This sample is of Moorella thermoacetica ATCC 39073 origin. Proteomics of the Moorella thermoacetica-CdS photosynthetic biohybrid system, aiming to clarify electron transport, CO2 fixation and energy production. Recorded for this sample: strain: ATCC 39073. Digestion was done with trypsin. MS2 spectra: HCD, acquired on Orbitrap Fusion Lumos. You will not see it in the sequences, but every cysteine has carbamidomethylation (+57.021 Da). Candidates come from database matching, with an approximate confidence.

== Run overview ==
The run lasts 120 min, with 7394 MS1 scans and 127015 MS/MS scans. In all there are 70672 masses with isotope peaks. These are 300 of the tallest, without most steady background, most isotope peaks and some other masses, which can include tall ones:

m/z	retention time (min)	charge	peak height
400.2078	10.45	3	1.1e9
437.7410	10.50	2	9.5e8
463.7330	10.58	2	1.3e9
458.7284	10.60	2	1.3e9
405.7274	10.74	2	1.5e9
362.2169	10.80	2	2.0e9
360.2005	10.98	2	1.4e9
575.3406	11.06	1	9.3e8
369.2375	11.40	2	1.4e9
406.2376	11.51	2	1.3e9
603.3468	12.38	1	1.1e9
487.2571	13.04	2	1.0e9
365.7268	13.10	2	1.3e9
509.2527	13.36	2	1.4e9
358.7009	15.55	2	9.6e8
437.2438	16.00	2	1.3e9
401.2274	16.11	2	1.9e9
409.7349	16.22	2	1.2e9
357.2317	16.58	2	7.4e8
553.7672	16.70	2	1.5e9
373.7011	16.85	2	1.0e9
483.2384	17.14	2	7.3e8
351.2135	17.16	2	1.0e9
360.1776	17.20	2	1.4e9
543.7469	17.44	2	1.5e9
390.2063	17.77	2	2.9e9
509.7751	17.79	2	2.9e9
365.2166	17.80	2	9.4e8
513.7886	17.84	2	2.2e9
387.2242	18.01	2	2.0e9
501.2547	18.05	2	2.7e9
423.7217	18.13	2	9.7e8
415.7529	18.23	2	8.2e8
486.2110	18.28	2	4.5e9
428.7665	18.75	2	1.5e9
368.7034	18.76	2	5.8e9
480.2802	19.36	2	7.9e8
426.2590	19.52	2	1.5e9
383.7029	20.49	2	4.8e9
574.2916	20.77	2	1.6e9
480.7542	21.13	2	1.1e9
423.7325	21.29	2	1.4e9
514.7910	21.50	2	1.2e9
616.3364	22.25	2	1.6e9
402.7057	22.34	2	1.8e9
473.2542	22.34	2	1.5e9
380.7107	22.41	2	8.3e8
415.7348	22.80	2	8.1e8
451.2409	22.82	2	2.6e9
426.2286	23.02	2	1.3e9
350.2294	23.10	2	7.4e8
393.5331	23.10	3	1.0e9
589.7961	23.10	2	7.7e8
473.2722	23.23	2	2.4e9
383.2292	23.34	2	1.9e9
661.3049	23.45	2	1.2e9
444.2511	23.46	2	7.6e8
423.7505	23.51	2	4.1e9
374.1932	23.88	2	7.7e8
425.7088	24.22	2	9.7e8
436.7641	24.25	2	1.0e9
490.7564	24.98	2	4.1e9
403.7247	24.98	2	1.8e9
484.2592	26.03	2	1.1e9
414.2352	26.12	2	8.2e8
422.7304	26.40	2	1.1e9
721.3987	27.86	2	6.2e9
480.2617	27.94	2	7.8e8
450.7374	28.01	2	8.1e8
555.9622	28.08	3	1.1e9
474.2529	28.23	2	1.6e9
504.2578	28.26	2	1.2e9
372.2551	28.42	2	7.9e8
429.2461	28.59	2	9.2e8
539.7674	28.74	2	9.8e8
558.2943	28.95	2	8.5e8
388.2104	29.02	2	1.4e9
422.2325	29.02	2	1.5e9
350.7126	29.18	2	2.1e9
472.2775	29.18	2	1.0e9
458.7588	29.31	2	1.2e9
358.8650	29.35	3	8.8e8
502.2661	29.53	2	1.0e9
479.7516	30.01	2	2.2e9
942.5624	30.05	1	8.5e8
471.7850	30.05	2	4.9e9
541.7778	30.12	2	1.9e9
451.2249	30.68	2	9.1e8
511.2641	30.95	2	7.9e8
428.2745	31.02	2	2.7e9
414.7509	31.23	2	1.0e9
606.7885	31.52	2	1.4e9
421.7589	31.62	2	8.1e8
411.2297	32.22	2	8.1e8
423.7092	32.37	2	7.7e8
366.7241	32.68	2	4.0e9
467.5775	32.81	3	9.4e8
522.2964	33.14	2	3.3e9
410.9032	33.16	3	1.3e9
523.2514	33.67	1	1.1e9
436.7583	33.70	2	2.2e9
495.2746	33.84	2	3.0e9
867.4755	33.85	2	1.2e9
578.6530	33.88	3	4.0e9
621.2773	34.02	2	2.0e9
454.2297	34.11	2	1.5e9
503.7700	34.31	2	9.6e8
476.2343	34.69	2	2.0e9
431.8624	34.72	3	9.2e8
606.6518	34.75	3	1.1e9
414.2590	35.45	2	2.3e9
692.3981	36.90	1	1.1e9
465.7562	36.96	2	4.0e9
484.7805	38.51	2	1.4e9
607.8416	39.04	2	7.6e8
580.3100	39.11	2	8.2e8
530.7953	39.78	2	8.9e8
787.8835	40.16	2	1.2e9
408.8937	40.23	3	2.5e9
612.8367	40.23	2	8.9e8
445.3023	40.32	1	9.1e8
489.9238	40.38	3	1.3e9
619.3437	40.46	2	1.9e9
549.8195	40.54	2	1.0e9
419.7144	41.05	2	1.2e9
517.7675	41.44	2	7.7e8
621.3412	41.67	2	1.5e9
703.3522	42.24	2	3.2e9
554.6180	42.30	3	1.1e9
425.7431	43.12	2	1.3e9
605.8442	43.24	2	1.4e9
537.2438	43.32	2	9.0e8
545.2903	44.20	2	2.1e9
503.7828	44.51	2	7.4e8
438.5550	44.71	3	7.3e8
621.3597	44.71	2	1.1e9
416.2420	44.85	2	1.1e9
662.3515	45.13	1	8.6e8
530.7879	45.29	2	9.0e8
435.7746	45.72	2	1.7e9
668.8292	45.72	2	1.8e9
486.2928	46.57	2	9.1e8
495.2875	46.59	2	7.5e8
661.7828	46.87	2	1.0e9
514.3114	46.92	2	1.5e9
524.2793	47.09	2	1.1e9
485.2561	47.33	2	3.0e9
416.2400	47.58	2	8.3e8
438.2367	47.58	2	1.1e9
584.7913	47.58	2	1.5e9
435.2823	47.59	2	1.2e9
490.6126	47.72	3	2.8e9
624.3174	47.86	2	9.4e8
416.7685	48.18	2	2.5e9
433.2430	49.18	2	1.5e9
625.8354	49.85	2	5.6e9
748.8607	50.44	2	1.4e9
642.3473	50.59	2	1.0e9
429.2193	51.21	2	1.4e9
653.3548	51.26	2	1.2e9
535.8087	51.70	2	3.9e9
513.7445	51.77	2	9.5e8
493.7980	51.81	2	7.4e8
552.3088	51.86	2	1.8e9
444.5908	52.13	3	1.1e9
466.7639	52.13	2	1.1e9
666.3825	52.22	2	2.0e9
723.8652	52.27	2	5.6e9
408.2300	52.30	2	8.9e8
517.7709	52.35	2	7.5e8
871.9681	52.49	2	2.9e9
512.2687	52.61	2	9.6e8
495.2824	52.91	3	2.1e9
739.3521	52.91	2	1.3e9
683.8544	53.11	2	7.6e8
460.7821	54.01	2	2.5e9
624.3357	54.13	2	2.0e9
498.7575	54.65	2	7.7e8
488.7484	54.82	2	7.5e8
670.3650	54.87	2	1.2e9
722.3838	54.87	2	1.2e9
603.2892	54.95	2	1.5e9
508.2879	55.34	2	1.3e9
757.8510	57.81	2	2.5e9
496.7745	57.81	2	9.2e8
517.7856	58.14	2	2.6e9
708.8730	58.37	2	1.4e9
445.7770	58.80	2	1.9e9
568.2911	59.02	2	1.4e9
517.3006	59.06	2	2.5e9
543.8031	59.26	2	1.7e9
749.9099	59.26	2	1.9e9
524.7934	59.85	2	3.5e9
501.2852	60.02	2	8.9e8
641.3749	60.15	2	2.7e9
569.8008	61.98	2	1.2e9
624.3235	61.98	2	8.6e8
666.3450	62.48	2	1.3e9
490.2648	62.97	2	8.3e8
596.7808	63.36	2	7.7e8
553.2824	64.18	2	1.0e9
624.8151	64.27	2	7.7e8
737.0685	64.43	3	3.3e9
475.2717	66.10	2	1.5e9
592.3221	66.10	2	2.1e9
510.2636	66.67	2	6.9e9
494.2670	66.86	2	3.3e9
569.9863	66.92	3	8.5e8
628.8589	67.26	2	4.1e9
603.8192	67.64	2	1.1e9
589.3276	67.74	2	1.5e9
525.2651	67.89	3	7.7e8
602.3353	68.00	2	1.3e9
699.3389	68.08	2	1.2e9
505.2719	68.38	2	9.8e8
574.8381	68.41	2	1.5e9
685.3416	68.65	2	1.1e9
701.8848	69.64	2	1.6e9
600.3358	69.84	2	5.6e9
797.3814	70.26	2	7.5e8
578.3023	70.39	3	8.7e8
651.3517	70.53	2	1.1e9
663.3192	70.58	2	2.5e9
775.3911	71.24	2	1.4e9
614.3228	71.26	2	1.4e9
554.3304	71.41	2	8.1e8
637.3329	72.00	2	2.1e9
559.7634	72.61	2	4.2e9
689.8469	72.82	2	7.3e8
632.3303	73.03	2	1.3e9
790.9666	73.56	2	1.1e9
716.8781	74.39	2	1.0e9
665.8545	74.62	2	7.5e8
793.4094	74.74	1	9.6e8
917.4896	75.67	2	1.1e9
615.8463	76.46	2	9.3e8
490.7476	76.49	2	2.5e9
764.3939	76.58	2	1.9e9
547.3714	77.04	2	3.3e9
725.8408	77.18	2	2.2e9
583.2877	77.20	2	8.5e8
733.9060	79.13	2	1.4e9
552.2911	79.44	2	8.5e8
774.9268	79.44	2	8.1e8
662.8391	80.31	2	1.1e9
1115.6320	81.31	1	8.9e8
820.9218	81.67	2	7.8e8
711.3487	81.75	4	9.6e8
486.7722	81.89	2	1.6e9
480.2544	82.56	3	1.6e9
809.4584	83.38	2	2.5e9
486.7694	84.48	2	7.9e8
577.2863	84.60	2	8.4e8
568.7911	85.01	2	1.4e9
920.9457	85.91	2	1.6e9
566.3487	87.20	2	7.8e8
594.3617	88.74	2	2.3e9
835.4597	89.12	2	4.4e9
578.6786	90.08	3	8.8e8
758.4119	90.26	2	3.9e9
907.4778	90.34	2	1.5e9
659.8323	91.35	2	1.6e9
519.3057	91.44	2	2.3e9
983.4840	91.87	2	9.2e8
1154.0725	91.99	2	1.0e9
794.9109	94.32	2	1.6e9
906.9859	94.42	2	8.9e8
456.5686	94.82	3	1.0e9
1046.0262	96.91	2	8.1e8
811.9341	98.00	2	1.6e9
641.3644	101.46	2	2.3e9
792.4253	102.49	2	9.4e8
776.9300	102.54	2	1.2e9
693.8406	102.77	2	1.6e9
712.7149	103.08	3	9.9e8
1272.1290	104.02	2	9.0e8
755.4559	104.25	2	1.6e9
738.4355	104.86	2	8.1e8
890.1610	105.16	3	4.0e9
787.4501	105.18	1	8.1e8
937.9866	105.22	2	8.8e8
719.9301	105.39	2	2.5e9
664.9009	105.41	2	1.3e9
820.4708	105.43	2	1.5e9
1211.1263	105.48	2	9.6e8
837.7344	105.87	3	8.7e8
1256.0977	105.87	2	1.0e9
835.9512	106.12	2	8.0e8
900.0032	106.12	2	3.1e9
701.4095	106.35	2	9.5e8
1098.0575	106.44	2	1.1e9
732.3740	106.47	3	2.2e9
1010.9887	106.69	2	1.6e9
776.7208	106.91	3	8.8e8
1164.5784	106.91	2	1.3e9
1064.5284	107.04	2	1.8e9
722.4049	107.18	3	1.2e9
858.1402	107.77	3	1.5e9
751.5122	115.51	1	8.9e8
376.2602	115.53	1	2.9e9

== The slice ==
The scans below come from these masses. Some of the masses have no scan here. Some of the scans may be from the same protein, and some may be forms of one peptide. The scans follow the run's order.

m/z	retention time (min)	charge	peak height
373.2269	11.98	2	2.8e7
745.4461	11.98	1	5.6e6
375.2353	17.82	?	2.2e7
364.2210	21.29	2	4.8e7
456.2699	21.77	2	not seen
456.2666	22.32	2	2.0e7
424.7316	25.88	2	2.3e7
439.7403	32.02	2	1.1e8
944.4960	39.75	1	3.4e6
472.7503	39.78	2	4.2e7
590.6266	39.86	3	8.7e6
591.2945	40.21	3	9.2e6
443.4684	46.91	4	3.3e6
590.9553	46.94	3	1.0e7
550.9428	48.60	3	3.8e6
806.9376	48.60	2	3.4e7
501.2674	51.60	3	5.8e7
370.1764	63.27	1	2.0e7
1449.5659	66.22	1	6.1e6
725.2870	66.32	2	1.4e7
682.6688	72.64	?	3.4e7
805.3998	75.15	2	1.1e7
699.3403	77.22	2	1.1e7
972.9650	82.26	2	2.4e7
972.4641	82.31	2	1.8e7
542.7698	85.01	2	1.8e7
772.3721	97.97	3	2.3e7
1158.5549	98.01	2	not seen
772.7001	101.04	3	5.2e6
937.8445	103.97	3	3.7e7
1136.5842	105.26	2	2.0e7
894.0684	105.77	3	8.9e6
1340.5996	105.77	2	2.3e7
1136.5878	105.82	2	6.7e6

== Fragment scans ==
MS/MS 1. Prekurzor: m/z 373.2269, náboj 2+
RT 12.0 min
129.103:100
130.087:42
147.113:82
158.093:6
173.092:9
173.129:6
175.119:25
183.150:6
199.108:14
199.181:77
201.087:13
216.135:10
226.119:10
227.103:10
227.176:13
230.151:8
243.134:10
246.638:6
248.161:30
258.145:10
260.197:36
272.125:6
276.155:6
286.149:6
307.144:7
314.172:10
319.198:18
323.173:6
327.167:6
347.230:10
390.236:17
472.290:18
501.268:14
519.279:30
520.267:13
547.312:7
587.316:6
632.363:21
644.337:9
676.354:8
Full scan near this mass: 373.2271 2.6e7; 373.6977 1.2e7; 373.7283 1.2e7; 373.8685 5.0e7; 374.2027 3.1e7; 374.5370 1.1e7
Interpretation: IIEAATK
Confidence: 99%
Peak identities:
129.103,y1-H2O+
130.087,y1-NH3+
147.113,y1+
173.092,internal AT
199.181,a2+
201.087,internal EA
227.176,b2+
230.151,y2-H2O+
243.134,internal IE
248.161,y2+
272.125,internal EAA
314.172,internal IEA
319.198,y3+
390.236,y4+
501.268,y5-H2O+
519.279,y5+
632.363,y6+

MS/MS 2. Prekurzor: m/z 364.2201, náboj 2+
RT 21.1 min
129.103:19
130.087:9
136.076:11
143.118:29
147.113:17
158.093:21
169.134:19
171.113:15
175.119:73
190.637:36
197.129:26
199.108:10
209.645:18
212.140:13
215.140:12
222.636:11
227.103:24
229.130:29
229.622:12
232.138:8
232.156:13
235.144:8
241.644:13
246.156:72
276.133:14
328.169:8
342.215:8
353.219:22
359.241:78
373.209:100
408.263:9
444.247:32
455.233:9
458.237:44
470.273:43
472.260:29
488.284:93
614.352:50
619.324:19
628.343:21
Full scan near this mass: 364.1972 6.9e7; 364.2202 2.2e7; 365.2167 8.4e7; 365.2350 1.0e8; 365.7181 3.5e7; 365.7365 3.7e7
Interpretation: LGLAPEK
Confidence: 99%
Peak identities:
129.103,y1-H2O+
130.087,y1-NH3+
143.118,a2+
147.113,y1+
171.113,b2+
373.209,y3+
444.247,y4+
614.352,y6+
Apparently also in the isolation window: M(+15.99)KPVMELAR [z=3] - y1+ 175.119, y2+ 246.156, y3+ 359.241, b4+ 472.260, y4+ 488.284, y5+ 619.324

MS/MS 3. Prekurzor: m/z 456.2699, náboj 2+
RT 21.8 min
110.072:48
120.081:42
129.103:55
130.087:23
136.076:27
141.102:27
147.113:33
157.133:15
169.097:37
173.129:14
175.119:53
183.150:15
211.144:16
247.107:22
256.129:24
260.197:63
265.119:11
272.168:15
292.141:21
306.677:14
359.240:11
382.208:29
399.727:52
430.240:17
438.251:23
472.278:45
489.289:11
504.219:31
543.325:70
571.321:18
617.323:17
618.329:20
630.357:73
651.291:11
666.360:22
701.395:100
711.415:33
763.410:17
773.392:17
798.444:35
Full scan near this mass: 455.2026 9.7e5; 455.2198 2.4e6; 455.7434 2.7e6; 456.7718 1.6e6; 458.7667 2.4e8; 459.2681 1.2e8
Interpretation: LPASPATVR
Confidence: 99%
Peak identities:
175.119,y1+
183.150,a2+
211.144,b2+
256.129,internal PAS
272.168,y5++
306.677,y6-H2O++
399.727,y8++
543.325,y5+
630.357,y6+
701.395,y7+
798.444,y8+
Apparently also in the isolation window: FPGHPDLK [z=2] - y1+ 147.113, y2+ 260.197, y4+ 472.278, b6+ 651.291, y6+ 666.360, y7+ 763.410

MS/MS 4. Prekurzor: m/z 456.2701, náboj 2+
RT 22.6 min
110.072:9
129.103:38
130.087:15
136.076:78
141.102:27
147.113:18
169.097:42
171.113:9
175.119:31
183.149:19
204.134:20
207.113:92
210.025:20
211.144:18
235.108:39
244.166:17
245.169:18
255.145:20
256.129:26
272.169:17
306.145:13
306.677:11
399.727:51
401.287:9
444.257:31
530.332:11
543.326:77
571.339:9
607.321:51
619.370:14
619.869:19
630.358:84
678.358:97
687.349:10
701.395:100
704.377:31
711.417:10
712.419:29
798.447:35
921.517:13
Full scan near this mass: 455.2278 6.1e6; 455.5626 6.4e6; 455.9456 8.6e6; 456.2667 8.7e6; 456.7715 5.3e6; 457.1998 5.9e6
The same precursor as scan 3. Recurring here: that scan's b2+, y1+, y5+, y5++, y6+, y7+, y8+ and y8++.
Interpretation: LPASPATVR
Confidence: 99%
Peak identities:
175.119,y1+
183.149,a2+
211.144,b2+
256.129,internal PAS
272.169,y5++
306.677,y6-H2O++
399.727,y8++
543.326,y5+
630.358,y6+
701.395,y7+
798.447,y8+

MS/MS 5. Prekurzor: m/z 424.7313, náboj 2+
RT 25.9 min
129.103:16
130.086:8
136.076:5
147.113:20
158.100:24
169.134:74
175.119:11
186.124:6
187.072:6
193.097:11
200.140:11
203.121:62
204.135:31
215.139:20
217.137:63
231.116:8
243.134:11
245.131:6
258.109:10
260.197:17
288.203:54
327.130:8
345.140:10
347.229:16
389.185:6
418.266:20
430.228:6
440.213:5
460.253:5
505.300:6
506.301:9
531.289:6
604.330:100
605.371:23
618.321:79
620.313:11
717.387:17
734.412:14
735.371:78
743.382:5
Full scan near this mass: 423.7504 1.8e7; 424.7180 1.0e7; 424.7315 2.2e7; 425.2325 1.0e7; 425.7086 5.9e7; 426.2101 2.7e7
Interpretation: IMGEASLK
Confidence: 99%
Peak identities:
129.103,y1-H2O+
130.086,y1-NH3+
147.113,y1+
217.137,a2+
245.131,b2+
258.109,internal GEA
260.197,y2+
345.140,internal GEAS
347.229,y3+
418.266,y4+
604.330,y6+
735.371,y7+
Apparently also in the isolation window: MVSAGDLR [z=2] - y1+ 175.119, b2+ 231.116, y2+ 288.203, b4+ 389.185, y4+ 460.253, y5+ 531.289, y6+ 618.321, y7+ 717.387

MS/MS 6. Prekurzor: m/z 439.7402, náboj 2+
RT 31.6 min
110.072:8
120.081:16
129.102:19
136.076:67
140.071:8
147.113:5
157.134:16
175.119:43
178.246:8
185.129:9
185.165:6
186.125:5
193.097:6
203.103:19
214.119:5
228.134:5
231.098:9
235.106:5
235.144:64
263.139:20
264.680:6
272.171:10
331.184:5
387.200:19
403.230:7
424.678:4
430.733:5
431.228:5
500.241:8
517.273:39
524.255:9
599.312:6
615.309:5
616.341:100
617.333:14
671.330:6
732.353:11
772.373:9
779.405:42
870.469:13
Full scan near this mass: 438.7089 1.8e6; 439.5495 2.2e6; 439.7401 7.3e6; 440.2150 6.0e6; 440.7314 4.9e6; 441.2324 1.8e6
Interpretation: VYVNLDR
Confidence: 95%
Peak identities:
136.076,imm Y
175.119,y1+
186.125,internal VN-CO
214.119,internal VN
228.134,internal NL
235.144,a2+
263.139,b2+
403.230,y3+
430.733,p-H2O++
431.228,p-NH3++
517.273,y4+
599.312,y5-NH3+
616.341,y5+
779.405,y6+
Apparently also in the isolation window: TEALETFHPDR [z=3] - b2+ 231.098, y3+ 387.200, y4+ 524.255, y5+ 671.330, y6+ 772.373

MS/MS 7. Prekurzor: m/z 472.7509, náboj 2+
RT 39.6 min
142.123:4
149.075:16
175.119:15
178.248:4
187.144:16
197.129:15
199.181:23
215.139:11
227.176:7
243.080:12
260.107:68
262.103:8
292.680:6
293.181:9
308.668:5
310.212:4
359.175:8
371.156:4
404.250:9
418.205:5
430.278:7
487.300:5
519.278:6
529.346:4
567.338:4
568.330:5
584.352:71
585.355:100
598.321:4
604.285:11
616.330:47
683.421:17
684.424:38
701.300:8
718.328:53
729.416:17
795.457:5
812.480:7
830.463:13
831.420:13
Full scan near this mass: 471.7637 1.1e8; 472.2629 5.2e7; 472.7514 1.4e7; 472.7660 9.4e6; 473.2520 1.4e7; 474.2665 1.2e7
Interpretation: IINWQDR
Confidence: 99%
Peak identities:
175.119,y1+
199.181,a2+
227.176,b2+
418.205,y3+
604.285,y4+
701.300,y5-NH3+
718.328,y5+
Apparently also in the isolation window: ITLPDGTVK [z=2] - b2+ 215.139, y4+ 404.250, y5+ 519.278, y6+ 616.330, y7+ 729.416, y8+ 830.463

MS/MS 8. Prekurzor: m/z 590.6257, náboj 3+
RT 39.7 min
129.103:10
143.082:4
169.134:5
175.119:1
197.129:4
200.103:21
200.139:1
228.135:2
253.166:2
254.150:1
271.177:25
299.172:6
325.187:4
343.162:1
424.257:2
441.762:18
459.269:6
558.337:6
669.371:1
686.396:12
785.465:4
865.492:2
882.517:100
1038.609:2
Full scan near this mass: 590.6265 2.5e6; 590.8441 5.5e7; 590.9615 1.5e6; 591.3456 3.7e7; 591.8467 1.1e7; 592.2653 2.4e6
Interpretation: EQLHTIHMNGSEVFK
Confidence: 60%
Peak identities:
129.103,y1-H2O+
197.129,y3++
Apparently also in the isolation window: AAGVPVQVGGGIR [z=2] - b2+ 143.082, y1+ 175.119, b3+ 200.103, b4+ 299.172, y5+ 459.269, y6+ 558.337, y7+ 686.396, y8+ 785.465, y9+ 882.517, y11+ 1038.609

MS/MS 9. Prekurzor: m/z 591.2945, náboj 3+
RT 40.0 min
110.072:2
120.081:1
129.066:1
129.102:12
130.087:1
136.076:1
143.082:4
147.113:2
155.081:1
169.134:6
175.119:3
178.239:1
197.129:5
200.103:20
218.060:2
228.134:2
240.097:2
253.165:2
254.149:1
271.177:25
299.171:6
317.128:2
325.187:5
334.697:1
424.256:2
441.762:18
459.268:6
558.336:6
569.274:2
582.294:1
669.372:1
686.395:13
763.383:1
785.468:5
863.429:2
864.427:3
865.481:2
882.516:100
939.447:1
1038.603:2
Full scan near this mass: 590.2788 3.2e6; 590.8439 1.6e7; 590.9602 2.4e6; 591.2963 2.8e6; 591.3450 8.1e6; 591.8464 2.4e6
Interpretation: EQLHTIHMNGSEVFK isolated at M+2
Confidence: 45%
Peak identities:
110.072,imm H
120.081,imm F
129.102,y1-H2O+
130.087,y1-NH3+
147.113,y1+
197.129,y3++
240.097,b2-H2O+

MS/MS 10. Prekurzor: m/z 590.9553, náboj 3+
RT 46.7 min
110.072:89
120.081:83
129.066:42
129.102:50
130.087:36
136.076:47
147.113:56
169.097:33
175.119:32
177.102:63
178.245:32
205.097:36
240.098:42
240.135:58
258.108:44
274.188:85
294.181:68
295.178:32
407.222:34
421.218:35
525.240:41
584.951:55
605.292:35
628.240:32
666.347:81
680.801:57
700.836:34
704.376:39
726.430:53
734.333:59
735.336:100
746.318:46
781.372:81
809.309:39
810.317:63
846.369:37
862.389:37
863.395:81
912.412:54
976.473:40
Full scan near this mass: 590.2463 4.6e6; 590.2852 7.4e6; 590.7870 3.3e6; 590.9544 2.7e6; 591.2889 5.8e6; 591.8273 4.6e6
Interpretation: EQLHTIHMN(+0.98)GSEVFK
Confidence: 99%
Peak identities:
110.072,imm H
120.081,imm F
129.102,y1-H2O+
130.087,y1-NH3+
147.113,y1+
240.098,b2-H2O+
258.108,b2+
294.181,y2+
421.218,b7-H2O++
525.240,y9++
584.951,p-H2O+++
666.347,y6+
680.801,b12-H2O++
700.836,y12++
704.376,b6-H2O+
781.372,y7+
912.412,y8+

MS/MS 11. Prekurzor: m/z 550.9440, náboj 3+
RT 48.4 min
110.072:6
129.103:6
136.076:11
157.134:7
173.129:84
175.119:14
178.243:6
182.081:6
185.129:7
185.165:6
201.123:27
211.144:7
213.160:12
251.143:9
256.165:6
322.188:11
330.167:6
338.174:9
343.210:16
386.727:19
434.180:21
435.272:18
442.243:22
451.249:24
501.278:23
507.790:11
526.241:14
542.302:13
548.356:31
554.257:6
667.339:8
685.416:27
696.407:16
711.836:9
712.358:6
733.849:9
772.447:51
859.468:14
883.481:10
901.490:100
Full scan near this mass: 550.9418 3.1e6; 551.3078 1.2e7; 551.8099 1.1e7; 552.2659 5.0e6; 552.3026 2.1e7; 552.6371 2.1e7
Interpretation: LAAAGTAASDLAVPAASR, carrying a calcium ion in place of two protons (+37.947 Da) at an undetermined site
Confidence: 40%
Peak identities:
157.134,a2+
175.119,y1+
185.129,b2+
251.143,y5++
256.165,b3+
501.278,y5+
733.849,y16++

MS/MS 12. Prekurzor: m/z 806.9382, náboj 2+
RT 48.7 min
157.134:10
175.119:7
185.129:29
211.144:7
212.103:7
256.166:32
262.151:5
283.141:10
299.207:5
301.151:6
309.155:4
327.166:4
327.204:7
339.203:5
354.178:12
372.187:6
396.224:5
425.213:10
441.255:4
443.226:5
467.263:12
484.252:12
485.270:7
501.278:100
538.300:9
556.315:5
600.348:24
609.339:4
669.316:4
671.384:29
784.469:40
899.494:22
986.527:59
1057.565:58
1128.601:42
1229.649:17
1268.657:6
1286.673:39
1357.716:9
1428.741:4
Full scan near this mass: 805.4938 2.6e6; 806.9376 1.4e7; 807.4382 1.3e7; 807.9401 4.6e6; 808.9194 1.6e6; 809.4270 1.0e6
Interpretation: LAAAGTAASDLAVPAASR
Confidence: 99%
Peak identities:
157.134,a2+
175.119,y1+
185.129,b2+
256.166,b3+
262.151,y2+
299.207,a4+
301.151,internal AAGT
327.166,internal PAAS
327.204,b4+
339.203,internal AVPA
467.263,b6-H2O+
484.252,y5-NH3+
485.270,b6+
501.278,y5+
538.300,b7-H2O+
556.315,b7+
600.348,y6+
609.339,b8-H2O+
671.384,y7+
784.469,y8+
899.494,y9+
986.527,y10+
1057.565,y11+
1128.601,y12+
1229.649,y13+
1268.657,y14-H2O+
1286.673,y14+
1357.716,y15+
1428.741,y16+

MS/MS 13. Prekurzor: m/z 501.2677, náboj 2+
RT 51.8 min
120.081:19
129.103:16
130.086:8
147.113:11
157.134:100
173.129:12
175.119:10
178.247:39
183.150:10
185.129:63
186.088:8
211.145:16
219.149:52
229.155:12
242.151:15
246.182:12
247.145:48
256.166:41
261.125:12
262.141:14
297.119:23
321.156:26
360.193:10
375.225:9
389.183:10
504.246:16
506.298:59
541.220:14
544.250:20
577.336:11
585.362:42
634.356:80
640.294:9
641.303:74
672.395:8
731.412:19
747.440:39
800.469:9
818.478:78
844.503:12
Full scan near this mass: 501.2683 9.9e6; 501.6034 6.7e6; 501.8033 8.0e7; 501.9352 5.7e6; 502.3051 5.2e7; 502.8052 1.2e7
Interpretation: none found
Seems to contain ions of: ALALGAPYVK [z=2] - y1+ 147.113, b2+ 185.129, y2+ 246.182, b3+ 256.166, y4+ 506.298, y5+ 577.336, y6+ 634.356, y7+ 747.440, y8+ 818.478

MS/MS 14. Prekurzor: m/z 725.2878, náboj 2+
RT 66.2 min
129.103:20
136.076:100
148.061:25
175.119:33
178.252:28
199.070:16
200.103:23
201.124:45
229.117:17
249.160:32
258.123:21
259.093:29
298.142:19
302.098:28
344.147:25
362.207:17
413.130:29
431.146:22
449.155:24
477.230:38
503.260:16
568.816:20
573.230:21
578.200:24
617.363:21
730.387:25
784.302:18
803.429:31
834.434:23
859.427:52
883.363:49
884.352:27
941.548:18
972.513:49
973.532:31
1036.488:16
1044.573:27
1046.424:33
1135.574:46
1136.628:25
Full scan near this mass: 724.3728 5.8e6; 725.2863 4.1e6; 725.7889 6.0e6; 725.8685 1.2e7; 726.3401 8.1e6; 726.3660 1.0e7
Interpretation: AWEDAVAEEDGEE
Confidence: 85%
Peak identities:
148.061,y1+
258.123,b2+
259.093,y2-H2O+
431.146,y4-H2O+
449.155,y4+
573.230,b5+
578.200,y5+
Apparently also in the isolation window: ESVYLENLAAADR [z=2] - y1+ 175.119, y5+ 503.260, y7+ 730.387, y8+ 859.427, y9+ 972.513, y10+ 1135.574

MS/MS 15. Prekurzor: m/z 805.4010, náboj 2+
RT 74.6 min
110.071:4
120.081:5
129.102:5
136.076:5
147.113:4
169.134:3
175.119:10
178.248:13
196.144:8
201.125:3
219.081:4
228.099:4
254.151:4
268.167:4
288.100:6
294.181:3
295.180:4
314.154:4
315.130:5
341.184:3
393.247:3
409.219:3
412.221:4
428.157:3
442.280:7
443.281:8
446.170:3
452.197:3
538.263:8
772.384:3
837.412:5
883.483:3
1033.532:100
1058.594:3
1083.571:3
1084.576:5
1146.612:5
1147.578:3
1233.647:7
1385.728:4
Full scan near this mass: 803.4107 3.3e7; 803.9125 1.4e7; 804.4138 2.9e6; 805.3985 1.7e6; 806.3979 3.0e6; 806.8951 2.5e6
Interpretation: MSSASIPVALDEAYR
Confidence: 99%
Peak identities:
136.076,imm Y
175.119,y1+
201.125,internal SI
219.081,b2+
268.167,internal PVA
288.100,b3-H2O+
409.219,y3+
446.170,b5-H2O+
538.263,y4+
837.412,y7+
1033.532,y9+
1146.612,y10+
1233.647,y11+

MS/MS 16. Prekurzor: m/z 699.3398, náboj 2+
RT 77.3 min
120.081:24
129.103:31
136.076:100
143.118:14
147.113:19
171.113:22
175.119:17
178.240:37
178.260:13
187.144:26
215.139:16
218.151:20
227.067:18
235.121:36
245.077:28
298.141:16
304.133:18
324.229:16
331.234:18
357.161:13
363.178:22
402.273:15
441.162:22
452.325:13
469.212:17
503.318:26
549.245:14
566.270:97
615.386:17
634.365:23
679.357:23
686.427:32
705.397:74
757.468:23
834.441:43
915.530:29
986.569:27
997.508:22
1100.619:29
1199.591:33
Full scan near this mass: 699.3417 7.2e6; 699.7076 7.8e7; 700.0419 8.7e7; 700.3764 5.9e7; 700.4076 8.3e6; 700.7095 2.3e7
Interpretation: EDVDFLIPHQAN
Confidence: 90%
Peak identities:
120.081,imm F
227.067,b2-H2O+
245.077,b2+
324.229,internal LIP
363.178,internal PHQ
441.162,b4-H2O+
469.212,y4+
549.245,y5-NH3+
566.270,y5+
679.357,y6+

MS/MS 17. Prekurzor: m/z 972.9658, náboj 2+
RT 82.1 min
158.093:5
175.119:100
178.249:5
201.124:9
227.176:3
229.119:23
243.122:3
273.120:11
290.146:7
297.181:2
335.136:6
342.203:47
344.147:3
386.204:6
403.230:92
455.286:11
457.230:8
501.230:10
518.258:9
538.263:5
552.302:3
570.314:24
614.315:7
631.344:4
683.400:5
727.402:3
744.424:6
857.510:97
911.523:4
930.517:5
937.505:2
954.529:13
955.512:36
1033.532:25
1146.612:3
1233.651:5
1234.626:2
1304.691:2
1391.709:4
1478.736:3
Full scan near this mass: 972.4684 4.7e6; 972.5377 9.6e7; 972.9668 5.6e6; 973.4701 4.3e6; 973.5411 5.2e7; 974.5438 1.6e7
Interpretation: YGNMSSASIPVALDEAYR isolated at M+1
Confidence: 99%
Peak identities:
158.093,y1-NH3+
175.119,y1+
335.136,b3+
538.263,y4+
1033.532,y9+
1146.612,y10+
1233.651,y11+
1304.691,y12+
1391.709,y13+

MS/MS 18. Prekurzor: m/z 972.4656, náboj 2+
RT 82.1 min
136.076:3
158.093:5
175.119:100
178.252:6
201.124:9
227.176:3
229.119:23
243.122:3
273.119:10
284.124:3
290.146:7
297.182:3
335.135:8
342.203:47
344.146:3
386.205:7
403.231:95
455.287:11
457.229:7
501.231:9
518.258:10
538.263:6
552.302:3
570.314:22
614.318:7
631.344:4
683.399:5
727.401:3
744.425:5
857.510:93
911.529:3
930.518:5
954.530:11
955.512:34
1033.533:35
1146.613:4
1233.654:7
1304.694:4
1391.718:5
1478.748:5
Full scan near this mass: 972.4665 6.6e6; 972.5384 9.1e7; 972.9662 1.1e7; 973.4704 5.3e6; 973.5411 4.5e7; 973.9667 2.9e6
Against scan 15, this peptide measures about 334.13 Da heavier. The peaks in common include that scan's y1+, y4+, y9+, y10+ and y11+.
Interpretation: YGNMSSASIPVALDEAYR
Confidence: 99%
Peak identities:
136.076,imm Y
158.093,y1-NH3+
175.119,y1+
335.135,b3+
538.263,y4+
1033.533,y9+
1146.613,y10+
1233.654,y11+
1304.694,y12+
1391.718,y13+
1478.748,y14+

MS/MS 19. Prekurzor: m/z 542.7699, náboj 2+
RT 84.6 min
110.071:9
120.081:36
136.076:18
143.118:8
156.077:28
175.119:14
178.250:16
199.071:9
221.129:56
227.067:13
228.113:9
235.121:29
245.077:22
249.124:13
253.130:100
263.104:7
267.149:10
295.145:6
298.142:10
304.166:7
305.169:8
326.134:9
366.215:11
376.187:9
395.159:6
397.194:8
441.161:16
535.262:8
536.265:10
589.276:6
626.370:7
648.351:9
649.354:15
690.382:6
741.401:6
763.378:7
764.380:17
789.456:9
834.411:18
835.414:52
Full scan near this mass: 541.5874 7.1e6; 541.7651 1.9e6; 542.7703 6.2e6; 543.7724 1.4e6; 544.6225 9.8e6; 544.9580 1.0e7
Compared with scan 16, the neutral mass is about 313.14 Da lighter. Shared peaks include scan 16's b2+. Shifted by that mass: scan 16's y4+ to 156.077 (y1+ here), y5+ to 253.130 (y2+ here), y6+ to 366.215 (y3+ here).
Interpretation: EDVDFLIPH
Confidence: 99%
Peak identities:
110.071,imm H
120.081,imm F
156.077,y1+
227.067,b2-H2O+
235.121,y2-H2O+
245.077,b2+
253.130,y2+
326.134,b3-H2O+
366.215,y3+
376.187,internal DFL
441.161,b4-H2O+
626.370,y5+
741.401,y6+

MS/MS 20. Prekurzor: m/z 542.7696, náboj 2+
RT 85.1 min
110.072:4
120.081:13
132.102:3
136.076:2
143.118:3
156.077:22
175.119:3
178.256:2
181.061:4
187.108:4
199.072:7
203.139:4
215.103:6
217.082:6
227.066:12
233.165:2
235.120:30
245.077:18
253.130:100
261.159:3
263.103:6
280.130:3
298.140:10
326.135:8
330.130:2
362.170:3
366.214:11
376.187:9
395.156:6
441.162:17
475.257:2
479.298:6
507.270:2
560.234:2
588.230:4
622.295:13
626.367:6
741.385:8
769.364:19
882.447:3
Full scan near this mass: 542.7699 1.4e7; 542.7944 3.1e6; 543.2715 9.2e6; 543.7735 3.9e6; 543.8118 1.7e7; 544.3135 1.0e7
The same precursor as scan 19 and at about the same time. Recurring here: scan 19's b2+, y1+, y2+, y3+ and y5+.
Interpretation: EDVDFLIPH
Confidence: 99%
Peak identities:
110.072,imm H
120.081,imm F
156.077,y1+
187.108,internal DV-CO
215.103,internal DV
217.082,a2+
227.066,b2-H2O+
233.165,internal FL-CO
235.120,y2-H2O+
245.077,b2+
253.130,y2+
261.159,internal FL
263.103,internal DF
326.135,b3-H2O+
330.130,internal DVD
362.170,internal VDF
366.214,y3+
376.187,internal DFL
441.162,b4-H2O+
475.257,internal VDFL
479.298,y4+
588.230,b5-H2O+
626.367,y5+

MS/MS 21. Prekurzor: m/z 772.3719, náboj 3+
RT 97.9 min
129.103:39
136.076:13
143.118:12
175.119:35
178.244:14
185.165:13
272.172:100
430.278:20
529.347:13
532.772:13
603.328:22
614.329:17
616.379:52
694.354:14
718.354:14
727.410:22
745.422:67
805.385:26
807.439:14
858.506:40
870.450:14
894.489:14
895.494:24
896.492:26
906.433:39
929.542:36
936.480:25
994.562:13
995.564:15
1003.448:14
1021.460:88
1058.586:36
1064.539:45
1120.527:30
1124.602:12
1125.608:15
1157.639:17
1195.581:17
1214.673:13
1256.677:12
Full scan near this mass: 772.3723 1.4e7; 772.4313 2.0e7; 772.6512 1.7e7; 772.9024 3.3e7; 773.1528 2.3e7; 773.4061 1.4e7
Interpretation: VLTNHELEQMVDTSDEWIR
Confidence: 99%
Peak identities:
175.119,y1+
185.165,a2+
532.772,b9++
603.328,y4+
694.354,b6+
718.354,y5+
805.385,y6+
807.439,b7+
906.433,y7+
936.480,b8+
1003.448,y8-H2O+
1021.460,y8+
1064.539,b9+
1120.527,y9+
1195.581,b10+

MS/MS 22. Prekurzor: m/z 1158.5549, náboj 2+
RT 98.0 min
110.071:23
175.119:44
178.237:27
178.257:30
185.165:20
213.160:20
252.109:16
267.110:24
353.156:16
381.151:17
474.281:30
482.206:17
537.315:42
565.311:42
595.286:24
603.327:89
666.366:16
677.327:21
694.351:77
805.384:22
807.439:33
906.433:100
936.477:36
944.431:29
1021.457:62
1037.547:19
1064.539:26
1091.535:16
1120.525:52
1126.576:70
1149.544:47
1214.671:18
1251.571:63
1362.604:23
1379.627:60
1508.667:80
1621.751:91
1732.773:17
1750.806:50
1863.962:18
Interpretation: VLTNHELEQMVDTSDEWIR isolated at M+1
Confidence: 99%
Peak identities:
110.071,imm H
175.119,y1+
185.165,a2+
213.160,b2+
252.109,internal NH
267.110,internal HE
353.156,internal TNH
381.151,internal NHE
474.281,y3+
537.315,a5+
565.311,b5+
603.327,y4+
677.327,b6-NH3+
694.351,b6+
805.384,y6+
807.439,b7+
906.433,y7+
936.477,b8+
944.431,y15++
1021.457,y8+
1064.539,b9+
1120.525,y9+
1149.544,p-NH3++
1251.571,y10+
1362.604,y11-NH3+
1379.627,y11+
1508.667,y12+
1621.751,y13+
1732.773,y14-H2O+
1750.806,y14+

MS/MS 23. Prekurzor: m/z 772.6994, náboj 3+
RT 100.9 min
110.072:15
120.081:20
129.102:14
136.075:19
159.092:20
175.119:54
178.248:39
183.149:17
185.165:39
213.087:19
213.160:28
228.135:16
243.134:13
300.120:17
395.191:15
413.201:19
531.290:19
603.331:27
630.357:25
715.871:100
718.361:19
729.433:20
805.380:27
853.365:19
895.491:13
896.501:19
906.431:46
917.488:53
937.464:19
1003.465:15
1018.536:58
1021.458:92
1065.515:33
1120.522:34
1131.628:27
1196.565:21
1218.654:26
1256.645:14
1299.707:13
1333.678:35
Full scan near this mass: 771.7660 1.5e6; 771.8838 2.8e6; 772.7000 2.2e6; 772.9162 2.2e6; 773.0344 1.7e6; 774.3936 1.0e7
Against scan 21, the neutral mass is about 0.98 Da heavier. The peaks in common include scan 21's y1+, y4+, y5+, y6+, y7+, y8+ and y9+. Shifted by that mass: that scan's b8+ to 937.464, b9+ to 1065.515, b10+ to 1196.565.
Interpretation: VLTN(+0.98)HELEQMVDTSDEWIR
Confidence: 90%
Peak identities:
110.072,imm H
159.092,imm W
175.119,y1+
185.165,a2+
213.160,b2+
243.134,internal EL
603.331,y4+
718.361,y5+
805.380,y6+
906.431,y7+
937.464,b8+
1003.465,y8-H2O+
1021.458,y8+
1065.515,b9+
1120.522,y9+
1196.565,b10+

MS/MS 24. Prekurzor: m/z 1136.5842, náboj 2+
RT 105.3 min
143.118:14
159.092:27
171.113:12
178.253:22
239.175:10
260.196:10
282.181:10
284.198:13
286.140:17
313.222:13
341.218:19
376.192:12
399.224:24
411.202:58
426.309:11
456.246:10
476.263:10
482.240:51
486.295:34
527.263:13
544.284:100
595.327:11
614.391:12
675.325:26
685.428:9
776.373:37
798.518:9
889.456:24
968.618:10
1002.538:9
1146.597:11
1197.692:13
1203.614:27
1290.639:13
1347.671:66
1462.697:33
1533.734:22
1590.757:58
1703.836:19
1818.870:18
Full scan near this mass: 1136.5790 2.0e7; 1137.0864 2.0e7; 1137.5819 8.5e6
Interpretation: GILGLDLGADGSGGSLLTMPAGGSR
Confidence: 99%
Peak identities:
143.118,a2+
171.113,b2+
284.198,b3+
286.140,internal GLD
313.222,a4+
341.218,b4+
376.192,y4+
399.224,internal LGLD
527.263,y6-NH3+
544.284,y6+
675.325,y7+
776.373,y8+
889.456,y9+
1002.538,y10+
1146.597,y12+
1203.614,y13+
1290.639,y14+
1347.671,y15+
1462.697,y16+
1533.734,y17+
1590.757,y18+
1703.836,y19+
1818.870,y20+

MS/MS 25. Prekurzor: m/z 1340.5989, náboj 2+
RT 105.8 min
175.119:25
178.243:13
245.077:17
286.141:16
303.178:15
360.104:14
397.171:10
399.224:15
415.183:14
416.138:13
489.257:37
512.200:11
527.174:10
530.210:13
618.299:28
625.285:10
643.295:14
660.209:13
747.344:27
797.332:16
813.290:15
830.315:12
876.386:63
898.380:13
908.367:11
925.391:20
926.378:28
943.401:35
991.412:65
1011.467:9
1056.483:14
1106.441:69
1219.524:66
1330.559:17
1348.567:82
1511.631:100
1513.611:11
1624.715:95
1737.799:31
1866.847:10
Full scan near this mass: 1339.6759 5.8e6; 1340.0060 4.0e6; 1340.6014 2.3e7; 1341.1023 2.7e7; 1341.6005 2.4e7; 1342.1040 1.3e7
Interpretation: IGLDEDGNEILYEIDDEEEWQR
Confidence: 99%
Peak identities:
175.119,y1+
245.077,internal DE
286.141,internal GLD
303.178,y2+
360.104,internal DED
399.224,b4+
415.183,internal GLDE
416.138,internal EDGN
489.257,y3+
618.299,y4+
625.285,b6-H2O+
643.295,b6+
747.344,y5+
797.332,b8-NH3+
876.386,y6+
925.391,b9-H2O+
926.378,b9-NH3+
943.401,b9+
991.412,y7+
1056.483,b10+
1106.441,y8+
1219.524,y9+
1330.559,y10-H2O+
1348.567,y10+
1511.631,y11+
1624.715,y12+
1737.799,y13+
1866.847,y14+

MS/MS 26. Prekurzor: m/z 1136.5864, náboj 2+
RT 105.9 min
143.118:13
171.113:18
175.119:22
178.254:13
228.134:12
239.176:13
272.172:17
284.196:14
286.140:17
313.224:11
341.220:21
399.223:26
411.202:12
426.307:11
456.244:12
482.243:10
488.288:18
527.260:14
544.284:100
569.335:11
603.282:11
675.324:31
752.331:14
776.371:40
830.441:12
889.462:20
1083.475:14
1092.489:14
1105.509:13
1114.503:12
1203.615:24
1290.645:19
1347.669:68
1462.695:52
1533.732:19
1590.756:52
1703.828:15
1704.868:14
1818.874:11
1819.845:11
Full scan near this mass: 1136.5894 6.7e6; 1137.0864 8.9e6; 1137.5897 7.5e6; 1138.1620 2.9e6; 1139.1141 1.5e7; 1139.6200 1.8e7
Same precursor as scan 24. The peaks in common include that scan's y13+, y14+, y15+, y16+, y17+, y18+, y19+ and y20+.
Interpretation: GILGLDLGADGSGGSLLTMPAGGSR
Confidence: 99%
Peak identities:
143.118,a2+
171.113,b2+
175.119,y1+
284.196,b3+
286.140,internal GLD
313.224,a4+
341.220,b4+
399.223,internal LGLD
527.260,y6-NH3+
544.284,y6+
569.335,b6+
675.324,y7+
776.371,y8+
889.462,y9+
1203.615,y13+
1290.645,y14+
1347.669,y15+
1462.695,y16+
1533.732,y17+
1590.756,y18+
1703.828,y19+
1818.874,y20+

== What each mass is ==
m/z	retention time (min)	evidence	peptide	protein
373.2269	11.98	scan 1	IIEAATK	fabH
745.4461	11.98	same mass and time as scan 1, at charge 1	IIEAATK	fabH
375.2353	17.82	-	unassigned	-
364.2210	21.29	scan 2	LGLAPEK	fabH
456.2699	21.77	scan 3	LPASPATVR	fabH
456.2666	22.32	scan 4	LPASPATVR	fabH
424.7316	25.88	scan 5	IMGEASLK	fabH
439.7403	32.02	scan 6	VYVNLDR	fabH
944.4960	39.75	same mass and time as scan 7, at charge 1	IINWQDR	fabH
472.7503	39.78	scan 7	IINWQDR	fabH
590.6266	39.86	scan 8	EQLHTIHMNGSEVFK (uncertain)	fabH, if the peptide is right
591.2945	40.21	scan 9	EQLHTIHMNGSEVFK isolated at M+2 (only a guess)	fabH, if the peptide is right
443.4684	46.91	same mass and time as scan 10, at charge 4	EQLHTIHMN(+0.98)GSEVFK	fabH
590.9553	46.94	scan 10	EQLHTIHMN(+0.98)GSEVFK	fabH
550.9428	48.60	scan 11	LAAAGTAASDLAVPAASR plus a calcium ion in place of two protons (+37.947 Da), site not determined (only a guess)	fabH, if the peptide is right
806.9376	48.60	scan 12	LAAAGTAASDLAVPAASR	fabH
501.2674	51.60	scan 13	unassigned	-
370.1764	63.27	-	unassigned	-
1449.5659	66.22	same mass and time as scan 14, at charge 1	AWEDAVAEEDGEE	Uncharacterized protein (Q2RHZ8)
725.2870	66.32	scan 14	AWEDAVAEEDGEE	Uncharacterized protein (Q2RHZ8)
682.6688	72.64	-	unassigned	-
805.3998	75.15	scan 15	MSSASIPVALDEAYR	fabH
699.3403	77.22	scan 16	EDVDFLIPHQAN	fabH
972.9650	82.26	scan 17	YGNMSSASIPVALDEAYR isolated at M+1	fabH
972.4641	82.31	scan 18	YGNMSSASIPVALDEAYR	fabH
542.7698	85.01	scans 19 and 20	EDVDFLIPH	fabH
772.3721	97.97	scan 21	VLTNHELEQMVDTSDEWIR	fabH
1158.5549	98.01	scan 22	VLTNHELEQMVDTSDEWIR isolated at M+1	fabH
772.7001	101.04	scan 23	VLTN(+0.98)HELEQMVDTSDEWIR	fabH
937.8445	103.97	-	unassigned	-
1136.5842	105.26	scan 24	GILGLDLGADGSGGSLLTMPAGGSR	fabH
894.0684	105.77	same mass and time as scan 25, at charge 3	IGLDEDGNEILYEIDDEEEWQR	Uncharacterized protein (Q2RHZ8)
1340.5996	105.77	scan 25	IGLDEDGNEILYEIDDEEEWQR	Uncharacterized protein (Q2RHZ8)
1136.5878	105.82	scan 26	GILGLDLGADGSGGSLLTMPAGGSR	fabH

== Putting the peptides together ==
- Scans 1, 2, 3, 4, 5, 6, 7, 10, 12, 15, 16, 17, 18, 19, 20, 21, 22, 23, 24 and 26: 14 peptides of Beta-ketoacyl-[acyl-carrier-protein] synthase III (fabH, Q2RJX8). These scans cover residues 21-39, 49-66, 150-156, 179-227, 232-239, 249-260, 263-269 and 271-302 of its 338 residues. Scans 8, 9 and 11 may belong here too.
- Scans 14 and 25: 2 peptides of Uncharacterized protein (Moth_1639, Q2RHZ8). These scans cover residues 67-88 and 92-104 of its 104 residues.